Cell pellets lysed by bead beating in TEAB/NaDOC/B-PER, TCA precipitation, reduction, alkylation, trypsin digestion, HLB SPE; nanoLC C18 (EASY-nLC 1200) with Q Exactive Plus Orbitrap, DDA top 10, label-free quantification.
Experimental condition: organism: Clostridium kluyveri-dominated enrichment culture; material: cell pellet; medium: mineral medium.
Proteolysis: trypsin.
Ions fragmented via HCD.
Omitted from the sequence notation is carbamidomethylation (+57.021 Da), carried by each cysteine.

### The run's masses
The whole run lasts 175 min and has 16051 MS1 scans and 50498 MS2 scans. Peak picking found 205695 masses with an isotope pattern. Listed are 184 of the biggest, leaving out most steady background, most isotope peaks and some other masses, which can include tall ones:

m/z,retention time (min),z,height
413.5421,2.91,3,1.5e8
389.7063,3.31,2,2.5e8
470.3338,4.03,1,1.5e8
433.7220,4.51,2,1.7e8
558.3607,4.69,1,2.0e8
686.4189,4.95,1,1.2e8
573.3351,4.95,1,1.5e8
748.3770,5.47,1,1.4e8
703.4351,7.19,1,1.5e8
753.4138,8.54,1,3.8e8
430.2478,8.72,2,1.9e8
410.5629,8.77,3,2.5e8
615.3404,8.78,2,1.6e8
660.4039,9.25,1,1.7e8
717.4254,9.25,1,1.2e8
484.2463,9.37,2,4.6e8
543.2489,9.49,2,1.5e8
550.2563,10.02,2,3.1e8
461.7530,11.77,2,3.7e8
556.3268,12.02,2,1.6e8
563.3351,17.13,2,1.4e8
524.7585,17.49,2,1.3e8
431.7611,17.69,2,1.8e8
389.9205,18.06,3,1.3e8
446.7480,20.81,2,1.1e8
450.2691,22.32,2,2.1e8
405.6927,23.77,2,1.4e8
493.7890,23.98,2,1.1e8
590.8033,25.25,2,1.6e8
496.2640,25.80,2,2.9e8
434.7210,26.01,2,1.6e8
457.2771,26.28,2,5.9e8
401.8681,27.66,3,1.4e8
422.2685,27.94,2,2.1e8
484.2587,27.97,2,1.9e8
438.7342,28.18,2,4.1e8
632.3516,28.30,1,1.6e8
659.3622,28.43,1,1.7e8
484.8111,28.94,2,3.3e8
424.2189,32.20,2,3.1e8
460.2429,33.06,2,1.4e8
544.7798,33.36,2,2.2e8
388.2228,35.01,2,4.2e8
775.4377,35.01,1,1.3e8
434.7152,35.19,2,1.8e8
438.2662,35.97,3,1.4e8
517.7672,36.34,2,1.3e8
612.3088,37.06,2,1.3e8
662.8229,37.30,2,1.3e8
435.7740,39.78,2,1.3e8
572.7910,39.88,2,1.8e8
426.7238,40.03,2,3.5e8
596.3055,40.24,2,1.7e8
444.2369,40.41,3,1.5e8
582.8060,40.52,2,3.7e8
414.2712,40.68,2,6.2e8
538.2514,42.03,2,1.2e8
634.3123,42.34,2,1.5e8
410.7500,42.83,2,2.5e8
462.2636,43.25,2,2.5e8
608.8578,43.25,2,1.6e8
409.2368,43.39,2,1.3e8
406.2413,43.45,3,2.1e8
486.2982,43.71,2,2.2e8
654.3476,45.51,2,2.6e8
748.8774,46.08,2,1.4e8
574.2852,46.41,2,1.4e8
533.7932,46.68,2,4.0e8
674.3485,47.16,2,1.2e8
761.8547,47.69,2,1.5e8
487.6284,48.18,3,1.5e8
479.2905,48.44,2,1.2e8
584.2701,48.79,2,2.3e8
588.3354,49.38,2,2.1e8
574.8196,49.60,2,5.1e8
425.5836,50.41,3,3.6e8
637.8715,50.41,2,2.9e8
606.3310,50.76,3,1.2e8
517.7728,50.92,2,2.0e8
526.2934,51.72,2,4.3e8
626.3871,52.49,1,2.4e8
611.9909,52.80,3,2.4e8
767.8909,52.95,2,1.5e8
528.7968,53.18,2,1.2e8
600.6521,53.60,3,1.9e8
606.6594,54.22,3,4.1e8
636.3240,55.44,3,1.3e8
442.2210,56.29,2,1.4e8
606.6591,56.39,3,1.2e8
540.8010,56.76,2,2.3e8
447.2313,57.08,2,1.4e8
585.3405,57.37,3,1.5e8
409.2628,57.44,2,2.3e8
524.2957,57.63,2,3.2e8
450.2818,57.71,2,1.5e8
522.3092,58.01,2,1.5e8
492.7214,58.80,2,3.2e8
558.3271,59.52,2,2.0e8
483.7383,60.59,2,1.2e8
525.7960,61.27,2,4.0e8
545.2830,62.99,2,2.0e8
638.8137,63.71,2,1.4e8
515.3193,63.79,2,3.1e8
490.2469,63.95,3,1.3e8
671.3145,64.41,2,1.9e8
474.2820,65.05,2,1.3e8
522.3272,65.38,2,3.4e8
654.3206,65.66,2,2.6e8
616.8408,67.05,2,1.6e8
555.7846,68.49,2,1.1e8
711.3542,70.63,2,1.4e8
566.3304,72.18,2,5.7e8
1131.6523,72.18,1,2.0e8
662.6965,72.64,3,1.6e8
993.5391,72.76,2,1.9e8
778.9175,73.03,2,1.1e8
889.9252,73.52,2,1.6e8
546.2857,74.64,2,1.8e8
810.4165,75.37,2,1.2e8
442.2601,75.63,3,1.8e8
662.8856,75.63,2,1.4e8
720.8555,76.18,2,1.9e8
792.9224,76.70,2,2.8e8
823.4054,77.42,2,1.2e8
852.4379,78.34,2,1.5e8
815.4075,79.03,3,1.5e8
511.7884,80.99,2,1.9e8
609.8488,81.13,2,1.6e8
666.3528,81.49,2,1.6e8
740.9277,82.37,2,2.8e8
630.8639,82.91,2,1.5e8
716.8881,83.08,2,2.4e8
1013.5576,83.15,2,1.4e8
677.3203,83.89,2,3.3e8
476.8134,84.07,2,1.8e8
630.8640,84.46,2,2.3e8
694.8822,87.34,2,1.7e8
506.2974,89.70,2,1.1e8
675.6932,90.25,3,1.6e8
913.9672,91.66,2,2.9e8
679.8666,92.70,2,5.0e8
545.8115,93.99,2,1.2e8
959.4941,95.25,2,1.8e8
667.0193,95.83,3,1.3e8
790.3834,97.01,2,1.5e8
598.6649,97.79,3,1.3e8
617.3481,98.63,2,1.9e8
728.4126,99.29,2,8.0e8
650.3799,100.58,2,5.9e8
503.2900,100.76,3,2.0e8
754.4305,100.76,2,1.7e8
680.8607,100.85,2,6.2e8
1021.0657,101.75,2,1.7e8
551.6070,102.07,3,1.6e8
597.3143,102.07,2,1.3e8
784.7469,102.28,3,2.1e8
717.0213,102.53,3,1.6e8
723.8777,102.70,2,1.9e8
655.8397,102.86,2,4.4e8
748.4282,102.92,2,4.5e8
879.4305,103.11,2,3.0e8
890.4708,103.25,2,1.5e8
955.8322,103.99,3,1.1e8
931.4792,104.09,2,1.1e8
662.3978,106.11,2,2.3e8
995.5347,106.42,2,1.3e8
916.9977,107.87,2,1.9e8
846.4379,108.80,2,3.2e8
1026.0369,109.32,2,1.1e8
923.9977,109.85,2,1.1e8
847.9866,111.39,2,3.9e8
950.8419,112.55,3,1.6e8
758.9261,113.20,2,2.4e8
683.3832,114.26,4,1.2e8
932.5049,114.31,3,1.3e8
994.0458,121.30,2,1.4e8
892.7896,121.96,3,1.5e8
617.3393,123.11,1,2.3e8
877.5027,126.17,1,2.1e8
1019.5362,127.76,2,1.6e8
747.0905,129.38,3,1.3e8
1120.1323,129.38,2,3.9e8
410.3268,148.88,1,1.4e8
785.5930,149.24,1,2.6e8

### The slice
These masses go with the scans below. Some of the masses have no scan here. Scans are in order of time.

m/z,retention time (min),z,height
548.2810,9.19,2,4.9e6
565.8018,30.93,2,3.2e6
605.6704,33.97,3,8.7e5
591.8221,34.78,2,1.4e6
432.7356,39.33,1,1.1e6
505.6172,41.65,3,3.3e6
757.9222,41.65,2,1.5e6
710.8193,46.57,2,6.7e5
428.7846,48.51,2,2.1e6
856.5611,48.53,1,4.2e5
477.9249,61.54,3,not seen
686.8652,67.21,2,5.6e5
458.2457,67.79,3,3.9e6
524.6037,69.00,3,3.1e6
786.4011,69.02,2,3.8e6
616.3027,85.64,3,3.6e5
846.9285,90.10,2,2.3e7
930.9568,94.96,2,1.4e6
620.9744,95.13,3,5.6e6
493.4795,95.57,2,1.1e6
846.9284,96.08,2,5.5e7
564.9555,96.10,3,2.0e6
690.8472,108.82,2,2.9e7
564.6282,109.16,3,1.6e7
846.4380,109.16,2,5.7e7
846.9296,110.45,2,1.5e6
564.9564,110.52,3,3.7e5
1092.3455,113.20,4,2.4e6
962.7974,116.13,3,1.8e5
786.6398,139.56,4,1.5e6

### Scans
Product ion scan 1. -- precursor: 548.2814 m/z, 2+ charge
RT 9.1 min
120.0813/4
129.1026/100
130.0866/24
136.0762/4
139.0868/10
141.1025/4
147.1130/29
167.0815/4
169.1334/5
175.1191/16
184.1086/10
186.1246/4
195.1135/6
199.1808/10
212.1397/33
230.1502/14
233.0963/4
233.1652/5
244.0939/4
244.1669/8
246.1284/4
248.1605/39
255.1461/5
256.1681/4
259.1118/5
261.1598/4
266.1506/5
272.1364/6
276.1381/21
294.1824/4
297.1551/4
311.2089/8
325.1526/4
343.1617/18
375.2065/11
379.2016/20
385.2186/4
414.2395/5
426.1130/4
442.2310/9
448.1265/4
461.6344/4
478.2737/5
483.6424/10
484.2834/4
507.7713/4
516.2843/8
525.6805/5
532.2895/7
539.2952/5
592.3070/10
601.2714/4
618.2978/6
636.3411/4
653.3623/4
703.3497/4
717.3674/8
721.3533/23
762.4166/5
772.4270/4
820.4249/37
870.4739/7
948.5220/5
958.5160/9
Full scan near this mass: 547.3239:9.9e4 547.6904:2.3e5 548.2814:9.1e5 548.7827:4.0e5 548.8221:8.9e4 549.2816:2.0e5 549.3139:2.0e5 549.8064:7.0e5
Labelled peaks: y1-H2O at 129.1026, y1-NH3 at 130.0866, y1 at 147.1130, b2-CH4SO at 212.1397, y2-H2O at 230.1502, y2 at 248.1605, b2-NH3 at 259.1118, b2 at 276.1381, b3-CH4SO at 311.2089, int. VEN-H2O at 325.1526, int. VEN at 343.1617, b3 at 375.2065, y3 at 379.2016, int. VENV at 442.2310, y4 at 478.2737, precursor-CH4SO 2+ at 516.2843, y5 at 592.3070, b5-NH3 at 601.2714, b5 at 618.2978, b6-CH4SO at 653.3623, y6-H2O at 703.3497, b6 at 717.3674, y6 at 721.3533, y7 at 820.4249, y8 at 948.5220
Assignment: M[Oxidation]KVENVMTK
Est. probability: 0.99
Close rivals: none in contention

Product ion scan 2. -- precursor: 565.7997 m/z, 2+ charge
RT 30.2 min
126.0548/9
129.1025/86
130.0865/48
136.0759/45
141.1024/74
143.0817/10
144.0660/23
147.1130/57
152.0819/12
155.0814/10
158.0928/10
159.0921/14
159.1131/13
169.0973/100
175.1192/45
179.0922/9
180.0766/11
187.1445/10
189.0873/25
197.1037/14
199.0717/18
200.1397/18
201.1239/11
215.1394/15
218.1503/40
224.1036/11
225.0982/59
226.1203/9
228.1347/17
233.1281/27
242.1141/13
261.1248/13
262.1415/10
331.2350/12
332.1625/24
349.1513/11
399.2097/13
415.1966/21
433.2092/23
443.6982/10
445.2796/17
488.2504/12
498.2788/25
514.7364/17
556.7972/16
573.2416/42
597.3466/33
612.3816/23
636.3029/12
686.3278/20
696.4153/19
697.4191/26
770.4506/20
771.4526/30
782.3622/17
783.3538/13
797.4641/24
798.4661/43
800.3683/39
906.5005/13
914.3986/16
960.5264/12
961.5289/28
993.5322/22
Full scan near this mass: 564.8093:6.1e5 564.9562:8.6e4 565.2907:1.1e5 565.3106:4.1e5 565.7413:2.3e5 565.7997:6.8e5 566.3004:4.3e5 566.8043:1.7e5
Labelled peaks: y1-H2O at 129.1025, y1-NH3 at 130.0865, immonium Y at 136.0759, y1 at 147.1130, a2 at 197.1037, y2-H2O at 200.1397, y2-NH3 at 201.1239, y2 at 218.1503, b2 at 225.0982, y3 at 331.2350, int. YNA at 349.1513, y4 at 445.2796, precursor-H2O 2+ at 556.7972, b5 at 573.2416, b6 at 686.3278, b7-H2O at 782.3622, b7 at 800.3683, y8 at 906.5005, y9 at 993.5322
Assignment: HSYNALNLAK
Est. probability: 0.99
Close rivals: none in contention

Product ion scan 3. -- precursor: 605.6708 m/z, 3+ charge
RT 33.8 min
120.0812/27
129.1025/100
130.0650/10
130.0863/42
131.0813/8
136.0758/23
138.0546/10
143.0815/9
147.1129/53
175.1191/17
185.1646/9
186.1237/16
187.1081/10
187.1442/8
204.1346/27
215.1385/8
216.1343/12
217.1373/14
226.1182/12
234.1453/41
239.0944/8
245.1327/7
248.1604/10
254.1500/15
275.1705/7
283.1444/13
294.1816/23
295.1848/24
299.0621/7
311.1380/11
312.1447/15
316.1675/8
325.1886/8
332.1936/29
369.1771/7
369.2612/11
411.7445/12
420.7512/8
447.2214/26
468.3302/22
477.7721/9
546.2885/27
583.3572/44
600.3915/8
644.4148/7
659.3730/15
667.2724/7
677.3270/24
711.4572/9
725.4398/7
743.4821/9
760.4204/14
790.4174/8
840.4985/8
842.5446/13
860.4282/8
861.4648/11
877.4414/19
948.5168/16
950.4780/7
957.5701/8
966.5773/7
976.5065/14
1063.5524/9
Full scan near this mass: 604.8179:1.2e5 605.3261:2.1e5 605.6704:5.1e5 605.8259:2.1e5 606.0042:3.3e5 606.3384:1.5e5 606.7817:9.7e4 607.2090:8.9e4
Labelled peaks: b2-NH3 2+ at 120.0812, y1-H2O at 129.1025, y1-NH3 at 130.0863, y1 at 147.1129, y2-H2O at 186.1237, y2-NH3 at 187.1081, y2 at 204.1346, y3 at 275.1705, y4 at 332.1936, b7-H2O 2+ at 411.7445, b7 2+ at 420.7512, y5 at 447.2214, b4 at 468.3302, b8 2+ at 477.7721, y6 at 546.2885, b5 at 583.3572, y7 at 659.3730, b6 at 711.4572, y8 at 760.4204, b7 at 840.4985, y9 at 861.4648
Assignment: RVVIDKENTTIVDGAGK
Est. probability: 0.99
Close rivals: none in contention

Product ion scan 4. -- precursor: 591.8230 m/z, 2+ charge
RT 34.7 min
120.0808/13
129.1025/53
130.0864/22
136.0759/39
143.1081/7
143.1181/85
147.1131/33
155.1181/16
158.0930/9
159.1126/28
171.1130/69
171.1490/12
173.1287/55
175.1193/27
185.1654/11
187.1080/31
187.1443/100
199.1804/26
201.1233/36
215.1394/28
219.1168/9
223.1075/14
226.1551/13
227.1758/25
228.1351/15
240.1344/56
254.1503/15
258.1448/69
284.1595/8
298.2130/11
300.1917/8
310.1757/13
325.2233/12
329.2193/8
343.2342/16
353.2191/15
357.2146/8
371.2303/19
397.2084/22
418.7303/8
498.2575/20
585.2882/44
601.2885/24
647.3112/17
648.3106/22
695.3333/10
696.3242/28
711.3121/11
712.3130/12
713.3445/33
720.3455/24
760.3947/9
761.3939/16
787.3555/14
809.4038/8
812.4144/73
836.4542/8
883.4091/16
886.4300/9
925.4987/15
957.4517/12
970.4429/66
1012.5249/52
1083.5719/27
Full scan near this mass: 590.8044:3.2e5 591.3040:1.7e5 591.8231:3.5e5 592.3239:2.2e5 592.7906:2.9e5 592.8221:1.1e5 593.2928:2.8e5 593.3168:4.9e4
Labelled peaks: y1-H2O at 129.1025, y1-NH3 at 130.0864, immonium Y at 136.0759, a2 at 143.1181, y1 at 147.1131, b2 at 171.1130, int. SI-CO at 173.1287, int. SI at 201.1233, int. VQ at 228.1351, b3-H2O at 240.1344, b3 at 258.1448, int. SIV at 300.1917, y2 at 310.1757, a4 at 343.2342, b4-H2O at 353.2191, b4 at 371.2303, y3 at 397.2084, y4 at 498.2575, y5 at 585.2882, y6-H2O at 695.3333, y6-NH3 at 696.3242, y6 at 713.3445, y7 at 812.4144, y8 at 925.4987, y9 at 1012.5249, y10 at 1083.5719
Assignment: VASIVQSTSYK
Est. probability: 0.99
Close rivals: none in contention

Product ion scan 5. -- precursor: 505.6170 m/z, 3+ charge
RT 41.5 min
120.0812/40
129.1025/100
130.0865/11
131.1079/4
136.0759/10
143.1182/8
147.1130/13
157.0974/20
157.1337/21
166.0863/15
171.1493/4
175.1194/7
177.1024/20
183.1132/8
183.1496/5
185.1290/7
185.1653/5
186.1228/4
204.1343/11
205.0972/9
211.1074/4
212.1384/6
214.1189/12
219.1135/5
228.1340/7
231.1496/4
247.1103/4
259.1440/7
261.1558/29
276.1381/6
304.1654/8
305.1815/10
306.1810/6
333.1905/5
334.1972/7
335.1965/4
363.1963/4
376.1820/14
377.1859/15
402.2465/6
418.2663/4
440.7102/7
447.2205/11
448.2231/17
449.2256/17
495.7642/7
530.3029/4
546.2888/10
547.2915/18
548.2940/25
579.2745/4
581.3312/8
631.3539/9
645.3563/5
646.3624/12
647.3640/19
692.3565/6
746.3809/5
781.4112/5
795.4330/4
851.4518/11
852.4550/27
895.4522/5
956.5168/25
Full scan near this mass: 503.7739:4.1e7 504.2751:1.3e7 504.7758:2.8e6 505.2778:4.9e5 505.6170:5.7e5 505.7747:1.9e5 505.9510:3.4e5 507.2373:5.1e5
Labelled peaks: a2 at 157.1337, y1 at 175.1194, b2 at 185.1290, y3 at 402.2465, y4 at 530.3029, b10-H2O 2+ at 548.2940, y5 at 631.3539, y6 at 746.3809, y8 at 956.5168
Assignment: ALVM[Oxidation]KPIDTQLNR
Est. probability: 0.90
Close rivals: none in contention

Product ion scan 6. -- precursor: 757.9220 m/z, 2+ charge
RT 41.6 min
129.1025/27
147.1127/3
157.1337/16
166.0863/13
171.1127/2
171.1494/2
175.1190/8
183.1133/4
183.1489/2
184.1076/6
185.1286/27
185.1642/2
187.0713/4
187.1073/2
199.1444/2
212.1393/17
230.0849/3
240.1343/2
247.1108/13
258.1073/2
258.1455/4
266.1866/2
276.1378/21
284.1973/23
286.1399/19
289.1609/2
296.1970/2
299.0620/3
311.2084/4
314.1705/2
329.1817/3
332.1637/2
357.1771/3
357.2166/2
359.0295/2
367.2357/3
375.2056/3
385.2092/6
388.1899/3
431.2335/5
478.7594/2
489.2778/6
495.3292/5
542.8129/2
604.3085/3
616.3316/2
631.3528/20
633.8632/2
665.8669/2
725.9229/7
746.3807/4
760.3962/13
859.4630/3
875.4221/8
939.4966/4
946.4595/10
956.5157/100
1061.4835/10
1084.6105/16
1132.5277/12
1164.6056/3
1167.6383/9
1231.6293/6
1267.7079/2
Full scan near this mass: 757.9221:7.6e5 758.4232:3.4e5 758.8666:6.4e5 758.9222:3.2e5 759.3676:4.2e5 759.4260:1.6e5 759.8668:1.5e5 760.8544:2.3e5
The same neutral mass as scan 5, in a different charge state and at about the same time. Shared peaks include that scan's b2, y1, y5, y6 and y8.
Labelled peaks: a2 at 157.1337, y1 at 175.1190, b2 at 185.1286, int. VM[Oxidation] at 247.1108, b3-H2O at 266.1866, int. M[Oxidation]K at 276.1378, b3 at 284.1973, y2 at 289.1609, b4-CH4SO at 367.2357, int. VM[Oxidation]K at 375.2056, b4 at 431.2335, y8 2+ at 478.7594, b5-CH4SO at 495.3292, y9 2+ at 542.8129, y10 2+ at 616.3316, y5 at 631.3528, y11-CH4SO 2+ at 633.8632, y11 2+ at 665.8669, precursor-CH4SO 2+ at 725.9229, y6 at 746.3807, y7 at 859.4630, y8-NH3 at 939.4966, y8 at 956.5157, y9 at 1084.6105
Assignment: ALVM[Oxidation]KPIDTQLNR
Est. probability: 0.99
Close rivals: none in contention

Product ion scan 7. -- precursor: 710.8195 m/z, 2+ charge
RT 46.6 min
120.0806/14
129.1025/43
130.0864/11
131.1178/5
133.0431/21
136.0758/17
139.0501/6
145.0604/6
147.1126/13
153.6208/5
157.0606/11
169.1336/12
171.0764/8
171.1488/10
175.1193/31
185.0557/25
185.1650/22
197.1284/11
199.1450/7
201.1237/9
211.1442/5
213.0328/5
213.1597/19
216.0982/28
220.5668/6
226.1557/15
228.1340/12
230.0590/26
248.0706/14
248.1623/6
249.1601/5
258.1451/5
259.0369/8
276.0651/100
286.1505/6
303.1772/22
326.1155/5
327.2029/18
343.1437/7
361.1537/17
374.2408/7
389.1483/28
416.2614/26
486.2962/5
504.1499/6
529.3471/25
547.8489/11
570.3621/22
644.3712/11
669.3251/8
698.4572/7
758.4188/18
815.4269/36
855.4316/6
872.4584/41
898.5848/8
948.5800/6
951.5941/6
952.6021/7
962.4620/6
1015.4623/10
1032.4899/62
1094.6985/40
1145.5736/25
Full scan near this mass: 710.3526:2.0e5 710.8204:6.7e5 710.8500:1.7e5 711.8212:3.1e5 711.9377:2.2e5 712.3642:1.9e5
Labelled peaks: a1 at 133.0431, y1 at 175.1193, a2 at 248.0706, b2 at 276.0651, y2-NH3 at 286.1505, y2 at 303.1772, a3 at 361.1537, b3 at 389.1483, y3 at 416.2614, int. CNND at 504.1499, y4 at 529.3471, y5 at 644.3712, y6 at 758.4188, y7-NH3 at 855.4316, y7 at 872.4584, y8-NH3 at 1015.4623, y8 at 1032.4899, y9 at 1145.5736
Assignment: CDICNNDIIQR
Est. probability: 0.99
Close rivals: none in contention

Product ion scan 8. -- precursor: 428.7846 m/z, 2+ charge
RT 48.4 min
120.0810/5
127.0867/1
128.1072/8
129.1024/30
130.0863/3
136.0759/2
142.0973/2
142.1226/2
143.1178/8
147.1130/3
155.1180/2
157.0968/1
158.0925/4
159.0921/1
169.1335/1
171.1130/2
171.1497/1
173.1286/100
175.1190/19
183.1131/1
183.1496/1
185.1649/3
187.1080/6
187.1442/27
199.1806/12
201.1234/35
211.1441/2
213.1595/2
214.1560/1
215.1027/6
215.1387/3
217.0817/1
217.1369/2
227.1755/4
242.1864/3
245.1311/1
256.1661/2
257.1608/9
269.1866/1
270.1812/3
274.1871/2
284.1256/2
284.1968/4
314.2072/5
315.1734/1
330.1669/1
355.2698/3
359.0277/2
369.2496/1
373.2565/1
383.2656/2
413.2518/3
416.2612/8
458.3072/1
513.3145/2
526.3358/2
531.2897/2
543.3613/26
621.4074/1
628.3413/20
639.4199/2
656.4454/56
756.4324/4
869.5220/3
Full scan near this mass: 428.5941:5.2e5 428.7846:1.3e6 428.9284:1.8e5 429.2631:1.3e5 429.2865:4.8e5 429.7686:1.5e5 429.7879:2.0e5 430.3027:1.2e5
Labelled peaks: int. GV-CO at 129.1024, int. IG-CO at 143.1178, int. GV at 157.0968, y1-NH3 at 158.0925, int. IG at 171.1130, a2 at 173.1286, y1 at 175.1190, b2-H2O at 183.1131, int. VL-CO at 185.1649, int. LI-CO at 199.1806, b2 at 201.1234, int. VL at 213.1595, int. LI at 227.1755, int. GVV at 256.1661, y2-NH3 at 257.1608, int. IGV at 270.1812, y2 at 274.1871, int. LIG at 284.1968, b3 at 314.2072, int. IGVV at 369.2496, y3 at 373.2565, int. VLIG at 383.2656, y4-NH3 at 413.2518, y5-NH3 at 526.3358, y5 at 543.3613, y6-NH3 at 639.4199, y6 at 656.4454
Assignment: TVLIGVVR
Est. probability: 0.95
Close rivals: none in contention

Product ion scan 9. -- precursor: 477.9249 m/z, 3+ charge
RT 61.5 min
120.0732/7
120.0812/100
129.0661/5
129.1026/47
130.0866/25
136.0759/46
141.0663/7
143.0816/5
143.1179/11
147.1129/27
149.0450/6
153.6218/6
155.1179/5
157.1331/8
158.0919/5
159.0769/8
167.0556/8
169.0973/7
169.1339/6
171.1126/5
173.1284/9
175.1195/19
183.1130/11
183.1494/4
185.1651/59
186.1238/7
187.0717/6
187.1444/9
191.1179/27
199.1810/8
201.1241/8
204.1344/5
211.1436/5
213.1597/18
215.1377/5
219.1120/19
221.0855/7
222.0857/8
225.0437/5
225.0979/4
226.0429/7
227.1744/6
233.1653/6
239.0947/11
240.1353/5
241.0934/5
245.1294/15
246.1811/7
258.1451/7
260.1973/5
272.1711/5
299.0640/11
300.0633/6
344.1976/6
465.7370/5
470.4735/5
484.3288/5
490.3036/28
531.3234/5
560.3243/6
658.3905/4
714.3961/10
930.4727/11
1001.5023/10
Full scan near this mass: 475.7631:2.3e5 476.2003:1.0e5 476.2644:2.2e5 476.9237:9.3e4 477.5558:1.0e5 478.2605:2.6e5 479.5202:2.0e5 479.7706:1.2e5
Labelled peaks: immonium F at 120.0812, y1-H2O at 129.1026, y1-NH3 at 130.0866, y1 at 147.1129, a2 at 185.1651, b2 at 213.1597, y2 at 246.1811, int. PFV at 344.1976, y8 2+ at 465.7370, y4 at 490.3036, y6 at 714.3961, y8 at 930.4727, y9 at 1001.5023
Assignment: VLFAASESHPFVK
Est. probability: 0.90
Close rivals: none in contention

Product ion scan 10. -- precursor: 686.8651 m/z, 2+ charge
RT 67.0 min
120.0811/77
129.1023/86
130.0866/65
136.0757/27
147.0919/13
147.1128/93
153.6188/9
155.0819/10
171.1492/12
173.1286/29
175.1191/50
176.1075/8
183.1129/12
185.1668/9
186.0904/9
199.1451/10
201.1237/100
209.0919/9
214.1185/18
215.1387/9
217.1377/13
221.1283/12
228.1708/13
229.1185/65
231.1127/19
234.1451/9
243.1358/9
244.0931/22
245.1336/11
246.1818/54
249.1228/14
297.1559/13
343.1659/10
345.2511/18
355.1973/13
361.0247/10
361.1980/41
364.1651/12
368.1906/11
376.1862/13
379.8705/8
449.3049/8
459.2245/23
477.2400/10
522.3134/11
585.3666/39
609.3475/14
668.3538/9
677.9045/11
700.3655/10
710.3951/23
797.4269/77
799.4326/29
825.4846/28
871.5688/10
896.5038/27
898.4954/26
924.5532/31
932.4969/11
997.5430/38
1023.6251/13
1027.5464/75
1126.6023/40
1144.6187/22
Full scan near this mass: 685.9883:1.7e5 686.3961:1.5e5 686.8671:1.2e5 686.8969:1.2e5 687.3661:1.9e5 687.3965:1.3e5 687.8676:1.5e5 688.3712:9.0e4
Labelled peaks: immonium F at 120.0811, y1 at 175.1191, a2 at 201.1237, b2 at 229.1185, b3 at 376.1862, b4-H2O at 459.2245, b4 at 477.2400, y4 at 522.3134, y5 at 609.3475, y6 at 710.3951, y7 at 797.4269, y8 at 896.5038, y9 at 997.5430, y10-H2O at 1126.6023, y10 at 1144.6187
Assignment: DIFTVSTSPHIR
Est. probability: 0.99
Close rivals: none in contention

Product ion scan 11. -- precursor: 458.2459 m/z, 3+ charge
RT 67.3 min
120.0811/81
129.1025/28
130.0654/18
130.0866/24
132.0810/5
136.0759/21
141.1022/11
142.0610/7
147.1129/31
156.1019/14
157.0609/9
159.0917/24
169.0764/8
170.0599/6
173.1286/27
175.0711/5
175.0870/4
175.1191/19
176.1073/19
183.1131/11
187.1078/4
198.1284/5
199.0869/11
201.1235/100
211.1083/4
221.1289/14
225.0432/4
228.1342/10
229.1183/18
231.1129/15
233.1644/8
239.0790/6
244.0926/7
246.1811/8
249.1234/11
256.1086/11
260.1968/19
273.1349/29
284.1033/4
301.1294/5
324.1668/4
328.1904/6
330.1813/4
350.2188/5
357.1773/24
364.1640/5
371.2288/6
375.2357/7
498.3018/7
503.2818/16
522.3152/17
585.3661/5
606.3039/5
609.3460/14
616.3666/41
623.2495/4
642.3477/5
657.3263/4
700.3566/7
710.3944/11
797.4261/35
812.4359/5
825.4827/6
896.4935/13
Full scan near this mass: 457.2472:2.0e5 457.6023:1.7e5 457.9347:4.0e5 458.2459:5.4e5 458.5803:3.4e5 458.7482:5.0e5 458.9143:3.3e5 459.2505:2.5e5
The same neutral mass as scan 10, at another charge and at about the same time. The peaks in common include that scan's b2, y1, y4, y5, y6, y7 and y8.
Labelled peaks: immonium F at 120.0811, y1 at 175.1191, a2 at 201.1235, b2-H2O at 211.1083, b2 at 229.1183, y4 at 522.3152, y5 at 609.3460, y6 at 710.3944, y7 at 797.4261, y8 at 896.4935
Assignment: DIFTVSTSPHIR
Est. probability: 0.99
Close rivals: none in contention

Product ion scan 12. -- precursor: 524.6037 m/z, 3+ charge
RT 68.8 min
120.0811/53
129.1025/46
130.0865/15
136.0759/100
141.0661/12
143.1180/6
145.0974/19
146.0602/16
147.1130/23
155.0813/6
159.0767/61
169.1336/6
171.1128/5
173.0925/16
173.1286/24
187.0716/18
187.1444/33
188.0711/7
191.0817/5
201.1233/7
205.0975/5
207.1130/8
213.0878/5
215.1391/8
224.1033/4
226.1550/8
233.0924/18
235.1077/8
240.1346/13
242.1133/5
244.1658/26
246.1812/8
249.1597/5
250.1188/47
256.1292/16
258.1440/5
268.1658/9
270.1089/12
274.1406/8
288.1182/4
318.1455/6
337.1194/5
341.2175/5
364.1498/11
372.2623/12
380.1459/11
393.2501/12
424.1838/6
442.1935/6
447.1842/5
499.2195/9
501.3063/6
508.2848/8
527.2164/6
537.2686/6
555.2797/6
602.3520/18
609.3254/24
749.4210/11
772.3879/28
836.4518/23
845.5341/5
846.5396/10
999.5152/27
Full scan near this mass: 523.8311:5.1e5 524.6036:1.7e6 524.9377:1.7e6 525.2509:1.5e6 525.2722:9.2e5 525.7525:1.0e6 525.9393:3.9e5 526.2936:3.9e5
Labelled peaks: immonium F at 120.0811, y1-H2O at 129.1025, y1-NH3 at 130.0865, immonium Y at 136.0759, int. AT-CO at 145.0974, y1 at 147.1130, int. AT-H2O at 155.0813, a2 at 159.0767, int. AT at 173.0925, b2 at 187.0716, int. TI-CO at 187.1444, int. SF-CO at 207.1130, int. TI at 215.1391, y2-H2O at 226.1550, int. SF at 235.1077, int. EK-H2O at 240.1346, y2 at 244.1658, int. TAT-H2O at 256.1292, int. EK at 258.1440, b3-H2O at 270.1089, int. TAT at 274.1406, b3 at 288.1182, y3 at 372.2623, b5-H2O at 442.1935, int. YSFT at 499.2195, y4 at 501.3063, b6-H2O at 555.2797, y5 at 602.3520, y6 at 749.4210, y7 at 836.4518, y8 at 999.5152
Assignment: DATATIYSFTEKPK
Est. probability: 0.99
Close rivals: none in contention

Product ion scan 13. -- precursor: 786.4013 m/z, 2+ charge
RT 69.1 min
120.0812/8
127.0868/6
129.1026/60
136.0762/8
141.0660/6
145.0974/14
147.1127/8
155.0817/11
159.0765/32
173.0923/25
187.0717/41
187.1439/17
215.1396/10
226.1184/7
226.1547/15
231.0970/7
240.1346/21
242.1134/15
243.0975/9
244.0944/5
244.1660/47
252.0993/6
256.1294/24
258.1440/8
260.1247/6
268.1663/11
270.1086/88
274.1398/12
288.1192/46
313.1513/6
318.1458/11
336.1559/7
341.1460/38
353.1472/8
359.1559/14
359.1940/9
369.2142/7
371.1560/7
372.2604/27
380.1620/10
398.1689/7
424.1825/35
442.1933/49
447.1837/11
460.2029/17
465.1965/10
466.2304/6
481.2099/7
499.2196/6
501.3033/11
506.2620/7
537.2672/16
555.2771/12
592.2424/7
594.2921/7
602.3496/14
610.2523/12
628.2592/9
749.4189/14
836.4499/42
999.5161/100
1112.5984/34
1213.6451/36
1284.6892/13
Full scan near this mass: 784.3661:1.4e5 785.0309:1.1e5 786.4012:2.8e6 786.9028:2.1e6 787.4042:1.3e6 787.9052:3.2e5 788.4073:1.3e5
Same neutral mass as scan 12, in a different charge state and at about the same time. Shared peaks include scan 12's y1, y2, y3, y4, y5, y6, y7 and y8.
Labelled peaks: immonium F at 120.0812, y1-H2O at 129.1026, immonium Y at 136.0762, int. AT-CO at 145.0974, y1 at 147.1127, int. AT-H2O at 155.0817, a2 at 159.0765, int. AT at 173.0923, b2 at 187.0717, int. TI-CO at 187.1439, int. TI at 215.1396, y2-H2O at 226.1547, int. TE at 231.0970, int. EK-H2O at 240.1346, y2 at 244.1660, int. TAT-H2O at 256.1294, int. EK at 258.1440, a3 at 260.1247, b3-H2O at 270.1086, int. TAT at 274.1398, b3 at 288.1192, int. SFT-H2O at 318.1458, int. SFT at 336.1559, b4-H2O at 341.1460, b4 at 359.1559, int. TEK at 359.1940, y3 at 372.2604, int. YSF-H2O at 380.1620, int. YSF at 398.1689, b5-H2O at 442.1933, b5 at 460.2029, int. SFTE at 465.1965, int. YSFT at 499.2196, y4 at 501.3033, int. FTEK at 506.2620, b6-H2O at 555.2771, y5 at 602.3496, y6 at 749.4189, y7 at 836.4499, y8 at 999.5161, y9 at 1112.5984, y10 at 1213.6451, y11 at 1284.6892
Assignment: DATATIYSFTEKPK
Est. probability: 0.99
Close rivals: none in contention

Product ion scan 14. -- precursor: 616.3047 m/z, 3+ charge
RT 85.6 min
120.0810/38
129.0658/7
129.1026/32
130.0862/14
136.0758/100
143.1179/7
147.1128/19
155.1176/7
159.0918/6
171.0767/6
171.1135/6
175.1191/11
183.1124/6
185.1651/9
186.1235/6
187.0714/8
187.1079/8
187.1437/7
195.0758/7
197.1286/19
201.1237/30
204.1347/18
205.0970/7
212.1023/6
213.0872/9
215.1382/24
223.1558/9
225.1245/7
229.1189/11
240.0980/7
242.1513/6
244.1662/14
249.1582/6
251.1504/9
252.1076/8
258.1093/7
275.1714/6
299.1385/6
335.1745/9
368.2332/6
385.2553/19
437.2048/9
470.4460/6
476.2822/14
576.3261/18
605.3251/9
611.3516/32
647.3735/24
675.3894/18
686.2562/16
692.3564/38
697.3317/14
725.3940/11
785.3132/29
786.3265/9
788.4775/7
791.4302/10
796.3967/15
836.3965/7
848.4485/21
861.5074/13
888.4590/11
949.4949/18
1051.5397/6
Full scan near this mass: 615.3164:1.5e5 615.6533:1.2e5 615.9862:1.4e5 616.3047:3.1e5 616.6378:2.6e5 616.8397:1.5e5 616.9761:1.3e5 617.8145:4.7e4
Labelled peaks: immonium F at 120.0810, y1 at 175.1191, b2 at 252.1076, y4 at 476.2822, y5 at 605.3251, b6 at 686.2562, y6 at 692.3564, b7 at 785.3132, y7 at 791.4302, y8 at 848.4485, y9 at 949.4949
Assignment: NHGFDDVITGVSETSLR
Est. probability: 0.99
Close rivals: none in contention

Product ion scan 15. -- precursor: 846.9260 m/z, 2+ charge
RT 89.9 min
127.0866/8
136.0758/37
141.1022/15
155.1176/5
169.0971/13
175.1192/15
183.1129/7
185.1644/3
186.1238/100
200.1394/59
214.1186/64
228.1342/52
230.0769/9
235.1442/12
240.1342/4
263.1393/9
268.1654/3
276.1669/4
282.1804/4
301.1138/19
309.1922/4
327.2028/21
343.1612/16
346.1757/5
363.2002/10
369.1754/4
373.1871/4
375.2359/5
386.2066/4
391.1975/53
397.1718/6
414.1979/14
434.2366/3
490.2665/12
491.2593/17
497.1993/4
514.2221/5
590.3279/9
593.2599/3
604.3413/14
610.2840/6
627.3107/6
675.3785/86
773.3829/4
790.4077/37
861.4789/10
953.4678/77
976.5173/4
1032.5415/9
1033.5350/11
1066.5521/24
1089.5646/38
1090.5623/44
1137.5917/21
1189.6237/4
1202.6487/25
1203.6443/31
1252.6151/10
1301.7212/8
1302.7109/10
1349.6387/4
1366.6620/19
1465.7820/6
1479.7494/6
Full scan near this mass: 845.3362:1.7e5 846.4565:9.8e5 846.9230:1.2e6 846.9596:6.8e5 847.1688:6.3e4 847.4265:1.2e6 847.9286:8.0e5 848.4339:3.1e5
Labelled peaks: immonium Y at 136.0758, y1 at 175.1192, a2 at 186.1238, int. IN-CO at 200.1394, b2 at 214.1186, int. IN at 228.1342, int. ND at 230.0769, y2 at 276.1669, int. NDA at 301.1138, b3-H2O at 309.1922, b3 at 327.2028, int. IND at 343.1612, y3-NH3 at 346.1757, y3 at 363.2002, int. INDA at 414.1979, y4 at 434.2366, y5 at 491.2593, y6 at 604.3413, b6-NH3 at 610.2840, b6 at 627.3107, y7 at 675.3785, y8-NH3 at 773.3829, y8 at 790.4077, y9 at 953.4678, y10 at 1066.5521, y11 at 1137.5917, y12 at 1252.6151, y13-NH3 at 1349.6387, y13 at 1366.6620, y14 at 1479.7494
Assignment: NVINDAIYN[Deamidated]ALGASTR
Est. probability: 0.99
Close rivals: none in contention

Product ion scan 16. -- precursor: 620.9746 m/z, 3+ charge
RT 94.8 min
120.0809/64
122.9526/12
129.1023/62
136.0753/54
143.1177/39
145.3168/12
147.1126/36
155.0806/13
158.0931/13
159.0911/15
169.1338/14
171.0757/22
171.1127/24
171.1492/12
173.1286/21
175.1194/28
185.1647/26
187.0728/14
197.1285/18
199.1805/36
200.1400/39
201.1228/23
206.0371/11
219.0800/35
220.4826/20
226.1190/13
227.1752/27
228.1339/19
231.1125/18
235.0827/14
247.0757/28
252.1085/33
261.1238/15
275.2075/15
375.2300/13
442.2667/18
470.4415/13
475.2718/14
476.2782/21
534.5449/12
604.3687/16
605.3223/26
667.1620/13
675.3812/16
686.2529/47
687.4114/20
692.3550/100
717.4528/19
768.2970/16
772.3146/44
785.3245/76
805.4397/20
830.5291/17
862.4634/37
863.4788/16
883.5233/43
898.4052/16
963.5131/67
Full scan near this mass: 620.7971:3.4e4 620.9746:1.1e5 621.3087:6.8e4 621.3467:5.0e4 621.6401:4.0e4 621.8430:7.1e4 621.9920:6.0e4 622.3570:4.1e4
Labelled peaks: nothing assigned
Assignment: unknown

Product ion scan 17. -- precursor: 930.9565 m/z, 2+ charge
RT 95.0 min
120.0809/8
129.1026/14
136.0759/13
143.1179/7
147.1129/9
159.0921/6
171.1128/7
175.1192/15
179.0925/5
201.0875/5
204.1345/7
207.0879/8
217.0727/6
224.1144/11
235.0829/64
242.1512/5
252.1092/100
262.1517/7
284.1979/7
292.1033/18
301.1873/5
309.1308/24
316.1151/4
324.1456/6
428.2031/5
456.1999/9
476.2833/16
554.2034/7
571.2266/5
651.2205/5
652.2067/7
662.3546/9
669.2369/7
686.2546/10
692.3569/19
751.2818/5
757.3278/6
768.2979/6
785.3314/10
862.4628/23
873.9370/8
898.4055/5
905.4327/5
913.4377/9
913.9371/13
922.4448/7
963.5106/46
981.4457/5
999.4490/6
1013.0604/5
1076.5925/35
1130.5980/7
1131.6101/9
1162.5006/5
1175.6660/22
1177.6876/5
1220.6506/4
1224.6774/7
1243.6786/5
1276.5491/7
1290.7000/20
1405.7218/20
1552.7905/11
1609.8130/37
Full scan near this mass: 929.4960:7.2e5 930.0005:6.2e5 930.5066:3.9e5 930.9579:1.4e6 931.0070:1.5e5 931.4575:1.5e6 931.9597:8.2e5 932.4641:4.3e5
Labelled peaks: immonium F at 120.0809, y1 at 175.1192, a2 at 224.1144, b2-NH3 at 235.0829, b2 at 252.1092, b3-NH3 at 292.1033, b3 at 309.1308, a4 at 428.2031, b4 at 456.1999, y4 at 476.2833, b5-NH3 at 554.2034, b5 at 571.2266, b6 at 686.2546, b7-NH3 at 768.2979, y8 at 862.4628, y16 2+ at 873.9370, b8 at 898.4055, precursor-NH3 2+ at 922.4448, y9 at 963.5106, b9-H2O at 981.4457, b9 at 999.4490, y10 at 1076.5925, y11 at 1175.6660, y12 at 1290.7000, y13 at 1405.7218, y14 at 1552.7905, y15 at 1609.8130
Assignment: NHGFDDVITGVSE[Methyl]TSLR
Est. probability: 0.30
Close rivals: none in contention

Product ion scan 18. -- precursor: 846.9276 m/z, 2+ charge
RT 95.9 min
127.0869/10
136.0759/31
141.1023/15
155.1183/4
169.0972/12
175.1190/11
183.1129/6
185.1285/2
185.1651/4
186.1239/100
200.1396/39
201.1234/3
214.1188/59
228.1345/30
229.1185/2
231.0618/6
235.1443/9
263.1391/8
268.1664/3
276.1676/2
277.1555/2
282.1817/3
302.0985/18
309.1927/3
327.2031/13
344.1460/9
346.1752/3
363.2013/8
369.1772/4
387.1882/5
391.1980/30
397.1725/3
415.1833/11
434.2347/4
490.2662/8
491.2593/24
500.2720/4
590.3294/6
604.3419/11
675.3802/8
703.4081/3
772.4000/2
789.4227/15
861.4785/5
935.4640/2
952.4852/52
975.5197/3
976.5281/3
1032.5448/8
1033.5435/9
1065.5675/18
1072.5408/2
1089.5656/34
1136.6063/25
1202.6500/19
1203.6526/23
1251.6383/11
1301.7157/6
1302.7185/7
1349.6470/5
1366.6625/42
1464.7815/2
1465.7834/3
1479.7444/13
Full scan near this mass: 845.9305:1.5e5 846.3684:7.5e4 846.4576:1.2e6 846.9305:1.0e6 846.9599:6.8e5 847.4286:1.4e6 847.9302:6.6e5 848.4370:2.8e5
The same precursor as scan 15, but 6 min later. A modification may sit on another residue here, which would move the fragments between the two sites. Shared peaks include scan 15's y2, y3, y4, y5, y6, y7, y13 and y14.
Labelled peaks: immonium Y at 136.0759, y1 at 175.1190, int. AI at 185.1285, a2 at 186.1239, int. IN[Deamidated]-CO at 201.1234, b2 at 214.1188, int. IN[Deamidated] at 229.1185, int. N[Deamidated]D at 231.0618, y2 at 276.1676, int. IY at 277.1555, int. N[Deamidated]DA at 302.0985, b3-H2O at 309.1927, b3 at 327.2031, int. IN[Deamidated]D at 344.1460, y3-NH3 at 346.1752, y3 at 363.2013, int. IYN at 391.1980, int. IN[Deamidated]DA at 415.1833, y4 at 434.2347, y5 at 491.2593, y6 at 604.3419, y7 at 675.3802, y8-NH3 at 772.4000, y8 at 789.4227, y9-NH3 at 935.4640, y9 at 952.4852, y10 at 1065.5675, y11 at 1136.6063, y12 at 1251.6383, y13-NH3 at 1349.6470, y13 at 1366.6625, y14 at 1479.7444
Assignment: NVIN[Deamidated]DAIYNALGASTR
Est. probability: 0.99
Close rivals: none in contention

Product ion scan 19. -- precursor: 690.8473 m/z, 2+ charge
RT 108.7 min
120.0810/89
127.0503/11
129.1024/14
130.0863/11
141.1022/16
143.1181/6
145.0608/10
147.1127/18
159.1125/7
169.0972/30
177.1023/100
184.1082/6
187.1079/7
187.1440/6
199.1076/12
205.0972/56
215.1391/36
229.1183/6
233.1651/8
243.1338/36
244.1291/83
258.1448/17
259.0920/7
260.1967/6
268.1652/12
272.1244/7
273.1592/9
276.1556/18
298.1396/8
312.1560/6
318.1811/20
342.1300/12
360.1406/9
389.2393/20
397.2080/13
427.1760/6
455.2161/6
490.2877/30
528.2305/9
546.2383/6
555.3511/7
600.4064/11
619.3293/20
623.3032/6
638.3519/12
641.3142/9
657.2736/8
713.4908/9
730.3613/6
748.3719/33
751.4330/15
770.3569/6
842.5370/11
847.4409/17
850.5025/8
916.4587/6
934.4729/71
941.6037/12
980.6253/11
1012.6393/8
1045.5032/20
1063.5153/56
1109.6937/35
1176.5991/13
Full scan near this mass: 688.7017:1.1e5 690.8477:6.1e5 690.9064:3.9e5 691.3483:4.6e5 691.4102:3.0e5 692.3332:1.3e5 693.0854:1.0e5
Labelled peaks: immonium F at 120.0810, y1-H2O at 129.1024, y1-NH3 at 130.0863, y1 at 147.1127, int. SV-CO at 159.1125, int. SV-H2O at 169.0972, a2 at 177.1023, int. SV at 187.1079, int. TL-CO at 187.1440, b2 at 205.0972, int. TL at 215.1391, int. VE at 229.1183, int. IE at 243.1338, y2-H2O at 258.1448, int. EE at 259.0920, y2 at 276.1556, b3 at 318.1811, int. EET-H2O at 342.1300, int. EET at 360.1406, y3 at 389.2393, y4 at 490.2877, y5 at 619.3293, y6-H2O at 730.3613, y6 at 748.3719, y7 at 847.4409, y8-H2O at 916.4587, y8 at 934.4729, y9-H2O at 1045.5032, y9 at 1063.5153, y10 at 1176.5991
Assignment: GFIESVEETLEK
Est. probability: 0.99
Close rivals: none in contention

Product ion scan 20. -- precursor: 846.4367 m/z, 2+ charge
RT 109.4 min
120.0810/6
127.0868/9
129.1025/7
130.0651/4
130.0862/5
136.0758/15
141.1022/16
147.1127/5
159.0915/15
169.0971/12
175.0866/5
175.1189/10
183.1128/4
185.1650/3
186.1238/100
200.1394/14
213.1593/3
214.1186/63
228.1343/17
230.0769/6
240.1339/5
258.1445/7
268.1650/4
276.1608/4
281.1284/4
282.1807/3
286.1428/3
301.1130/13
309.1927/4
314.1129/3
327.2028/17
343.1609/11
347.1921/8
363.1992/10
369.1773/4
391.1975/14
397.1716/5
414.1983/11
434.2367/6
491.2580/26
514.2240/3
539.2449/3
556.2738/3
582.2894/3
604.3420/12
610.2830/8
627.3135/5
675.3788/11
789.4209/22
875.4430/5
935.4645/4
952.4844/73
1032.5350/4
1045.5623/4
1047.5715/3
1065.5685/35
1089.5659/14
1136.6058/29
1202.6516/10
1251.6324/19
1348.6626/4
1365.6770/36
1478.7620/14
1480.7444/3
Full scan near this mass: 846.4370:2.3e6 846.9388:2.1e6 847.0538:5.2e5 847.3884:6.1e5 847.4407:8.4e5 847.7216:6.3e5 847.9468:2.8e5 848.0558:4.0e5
Relative to scan 15, the neutral mass is about 0.98 Da lighter. The peaks in common include that scan's b3, b6, y1, y3, y4, y5, y6 and y7. Moved by the same mass: that scan's y8 to 789.4209, y9 to 952.4844, y10 to 1065.5685, y11 to 1136.6058, y12 to 1251.6324.
Labelled peaks: immonium Y at 136.0758, y1 at 175.1189, int. VI-CO at 185.1650, a2 at 186.1238, int. IN-CO at 200.1394, int. VI at 213.1593, b2 at 214.1186, int. IN at 228.1343, int. ND at 230.0769, int. NDA at 301.1130, b3-H2O at 309.1927, b3 at 327.2028, int. IND at 343.1609, y3 at 363.1992, int. IYN at 391.1975, int. INDA at 414.1983, y4 at 434.2367, y5 at 491.2580, b5-NH3 at 539.2449, b5 at 556.2738, y6 at 604.3420, b6-NH3 at 610.2830, b6 at 627.3135, y7 at 675.3788, y8 at 789.4209, y9-NH3 at 935.4645, y9 at 952.4844, y10 at 1065.5685, y11 at 1136.6058, y12 at 1251.6324, y13 at 1365.6770, y14 at 1478.7620
Assignment: NVINDAIYNALGASTR
Est. probability: 0.99
Close rivals: none in contention

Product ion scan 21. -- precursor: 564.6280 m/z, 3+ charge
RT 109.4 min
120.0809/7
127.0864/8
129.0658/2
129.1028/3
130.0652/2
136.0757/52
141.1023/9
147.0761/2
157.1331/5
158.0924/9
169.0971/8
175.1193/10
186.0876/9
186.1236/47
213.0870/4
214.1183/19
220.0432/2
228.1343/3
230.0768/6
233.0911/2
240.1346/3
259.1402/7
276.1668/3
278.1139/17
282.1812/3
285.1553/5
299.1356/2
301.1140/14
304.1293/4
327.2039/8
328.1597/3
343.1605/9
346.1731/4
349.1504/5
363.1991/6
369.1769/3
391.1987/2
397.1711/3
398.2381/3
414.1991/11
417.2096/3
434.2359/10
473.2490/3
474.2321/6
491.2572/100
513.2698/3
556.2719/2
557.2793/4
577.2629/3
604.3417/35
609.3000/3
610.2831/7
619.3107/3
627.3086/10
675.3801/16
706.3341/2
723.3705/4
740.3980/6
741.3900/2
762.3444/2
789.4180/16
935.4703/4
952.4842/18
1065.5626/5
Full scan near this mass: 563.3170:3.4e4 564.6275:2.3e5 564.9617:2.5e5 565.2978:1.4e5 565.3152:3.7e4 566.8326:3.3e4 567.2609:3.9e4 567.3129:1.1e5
The same neutral mass as scan 20, at another charge and at about the same time. Recurring here: scan 20's y3, y4, y5, y6, y7, y8, y9 and y10.
Labelled peaks: int. GA at 129.0658, immonium Y at 136.0757, y1-NH3 at 158.0924, y1 at 175.1193, int. NA at 186.0876, a2 at 186.1236, b2 at 214.1183, int. IN at 228.1343, int. ND at 230.0768, y2-NH3 at 259.1402, y2 at 276.1668, int. YN at 278.1139, int. NDA at 301.1140, b3 at 327.2039, int. IND at 343.1605, y3-NH3 at 346.1731, int. YNA at 349.1504, y3 at 363.1991, int. IYN at 391.1987, int. INDA at 414.1991, y4-NH3 at 417.2096, y4 at 434.2359, y5-H2O at 473.2490, y5-NH3 at 474.2321, y5 at 491.2572, b5 at 556.2719, y6 at 604.3417, b6-H2O at 609.3000, b6-NH3 at 610.2831, b6 at 627.3086, y7 at 675.3801, b7-NH3 at 723.3705, b7 at 740.3980, y8 at 789.4180, y9 at 952.4842, y10 at 1065.5626
Assignment: NVINDAIYNALGASTR
Est. probability: 0.99
Close rivals: none in contention

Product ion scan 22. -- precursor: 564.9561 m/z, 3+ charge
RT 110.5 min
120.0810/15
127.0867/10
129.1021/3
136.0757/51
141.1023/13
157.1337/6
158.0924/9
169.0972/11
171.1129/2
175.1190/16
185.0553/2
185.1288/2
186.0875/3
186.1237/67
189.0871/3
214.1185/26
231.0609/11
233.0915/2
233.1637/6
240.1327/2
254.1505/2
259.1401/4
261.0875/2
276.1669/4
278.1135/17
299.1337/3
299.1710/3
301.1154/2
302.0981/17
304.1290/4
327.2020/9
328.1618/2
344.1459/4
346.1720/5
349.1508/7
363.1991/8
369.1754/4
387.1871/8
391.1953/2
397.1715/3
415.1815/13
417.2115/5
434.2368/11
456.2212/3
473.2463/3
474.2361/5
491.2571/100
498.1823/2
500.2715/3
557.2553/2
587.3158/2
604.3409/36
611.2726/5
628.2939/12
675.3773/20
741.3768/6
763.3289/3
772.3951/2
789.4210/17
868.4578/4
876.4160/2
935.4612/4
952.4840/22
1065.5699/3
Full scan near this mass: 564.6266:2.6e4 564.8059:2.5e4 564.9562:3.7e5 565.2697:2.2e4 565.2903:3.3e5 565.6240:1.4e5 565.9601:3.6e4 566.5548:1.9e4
Same neutral mass as scan 18, at another charge, but 15 min later. The peaks in common include scan 18's y3, y4, y5, y6, y7, y8, y9 and y10.
Labelled peaks: immonium Y at 136.0757, int. AI-CO at 157.1337, y1-NH3 at 158.0924, int. LG at 171.1129, y1 at 175.1190, int. AI at 185.1288, int. NA at 186.0875, a2 at 186.1237, int. ST at 189.0871, b2 at 214.1185, int. N[Deamidated]D at 231.0609, y2-NH3 at 259.1401, y2 at 276.1669, int. YN at 278.1135, int. NAL at 299.1710, int. N[Deamidated]DA at 302.0981, b3 at 327.2020, int. IN[Deamidated]D at 344.1459, y3-NH3 at 346.1720, int. YNA at 349.1508, y3 at 363.1991, int. IYN at 391.1953, int. IN[Deamidated]DA at 415.1815, y4-NH3 at 417.2115, y4 at 434.2368, y13 3+ at 456.2212, y5-H2O at 473.2463, y5 at 491.2571, b5 at 557.2553, y6-NH3 at 587.3158, y6 at 604.3409, b6-NH3 at 611.2726, b6 at 628.2939, y7 at 675.3773, b7 at 741.3768, y8-NH3 at 772.3951, y8 at 789.4210, y9-NH3 at 935.4612, y9 at 952.4840, y10 at 1065.5699
Assignment: NVIN[Deamidated]DAIYNALGASTR
Est. probability: 0.98
Close rivals: none in contention

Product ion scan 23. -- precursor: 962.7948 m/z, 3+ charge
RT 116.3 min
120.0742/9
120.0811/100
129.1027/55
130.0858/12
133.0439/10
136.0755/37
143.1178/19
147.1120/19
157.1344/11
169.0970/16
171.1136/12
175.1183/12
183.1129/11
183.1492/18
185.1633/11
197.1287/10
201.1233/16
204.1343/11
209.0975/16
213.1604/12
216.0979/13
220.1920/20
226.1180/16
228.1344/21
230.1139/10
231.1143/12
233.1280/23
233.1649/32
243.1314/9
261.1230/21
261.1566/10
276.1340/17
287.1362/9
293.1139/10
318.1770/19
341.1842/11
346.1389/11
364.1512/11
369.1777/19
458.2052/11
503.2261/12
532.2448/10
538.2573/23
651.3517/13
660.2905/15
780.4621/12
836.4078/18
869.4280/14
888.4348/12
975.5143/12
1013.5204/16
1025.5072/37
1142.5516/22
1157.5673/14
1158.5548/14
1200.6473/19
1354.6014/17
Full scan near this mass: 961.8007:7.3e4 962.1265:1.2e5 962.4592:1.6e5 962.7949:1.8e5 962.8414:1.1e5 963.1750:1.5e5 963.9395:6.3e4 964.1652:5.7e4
Labelled peaks: immonium F at 120.0811, y1-H2O at 129.1027, y1-NH3 at 130.0858, immonium Y at 136.0755, y1 at 147.1120, int. GIG at 228.1344, a2 at 233.1649, y5-NH3 2+ at 261.1230, b2 at 261.1566, y3 at 318.1770, int. FDT-H2O at 346.1389, int. FDT at 364.1512, y5 at 538.2573, y6 at 651.3517, y8 at 869.4280, y10 at 1025.5072, b11 at 1354.6014
Assignment: LFDTDNKEYLDFTSGIGVMSLGYGNK selected as M+2
Est. probability: 0.90
Close rivals: none in contention

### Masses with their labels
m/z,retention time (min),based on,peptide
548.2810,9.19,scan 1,M[Oxidation]KVENVMTK
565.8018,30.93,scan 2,HSYNALNLAK
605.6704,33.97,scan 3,RVVIDKENTTIVDGAGK
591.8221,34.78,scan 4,VASIVQSTSYK
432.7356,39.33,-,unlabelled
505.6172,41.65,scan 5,ALVM[Oxidation]KPIDTQLNR
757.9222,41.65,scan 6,ALVM[Oxidation]KPIDTQLNR
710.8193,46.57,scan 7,CDICNNDIIQR
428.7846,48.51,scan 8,TVLIGVVR
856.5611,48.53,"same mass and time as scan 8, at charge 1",TVLIGVVR
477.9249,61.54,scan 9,VLFAASESHPFVK
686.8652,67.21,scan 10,DIFTVSTSPHIR
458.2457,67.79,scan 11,DIFTVSTSPHIR
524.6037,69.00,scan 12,DATATIYSFTEKPK
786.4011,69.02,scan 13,DATATIYSFTEKPK
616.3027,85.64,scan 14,NHGFDDVITGVSETSLR
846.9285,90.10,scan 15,NVINDAIYN[Deamidated]ALGASTR
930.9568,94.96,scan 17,NHGFDDVITGVSE[Methyl]TSLR (only a guess)
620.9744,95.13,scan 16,unlabelled
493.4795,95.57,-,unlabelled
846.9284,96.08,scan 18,NVIN[Deamidated]DAIYNALGASTR
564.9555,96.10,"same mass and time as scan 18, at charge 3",NVIN[Deamidated]DAIYNALGASTR
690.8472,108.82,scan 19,GFIESVEETLEK
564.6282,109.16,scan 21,NVINDAIYNALGASTR
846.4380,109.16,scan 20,NVINDAIYNALGASTR
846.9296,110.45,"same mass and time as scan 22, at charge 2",NVIN[Deamidated]DAIYNALGASTR
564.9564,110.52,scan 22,NVIN[Deamidated]DAIYNALGASTR
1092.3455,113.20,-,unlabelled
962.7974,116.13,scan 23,LFDTDNKEYLDFTSGIGVMSLGYGNK selected as M+2
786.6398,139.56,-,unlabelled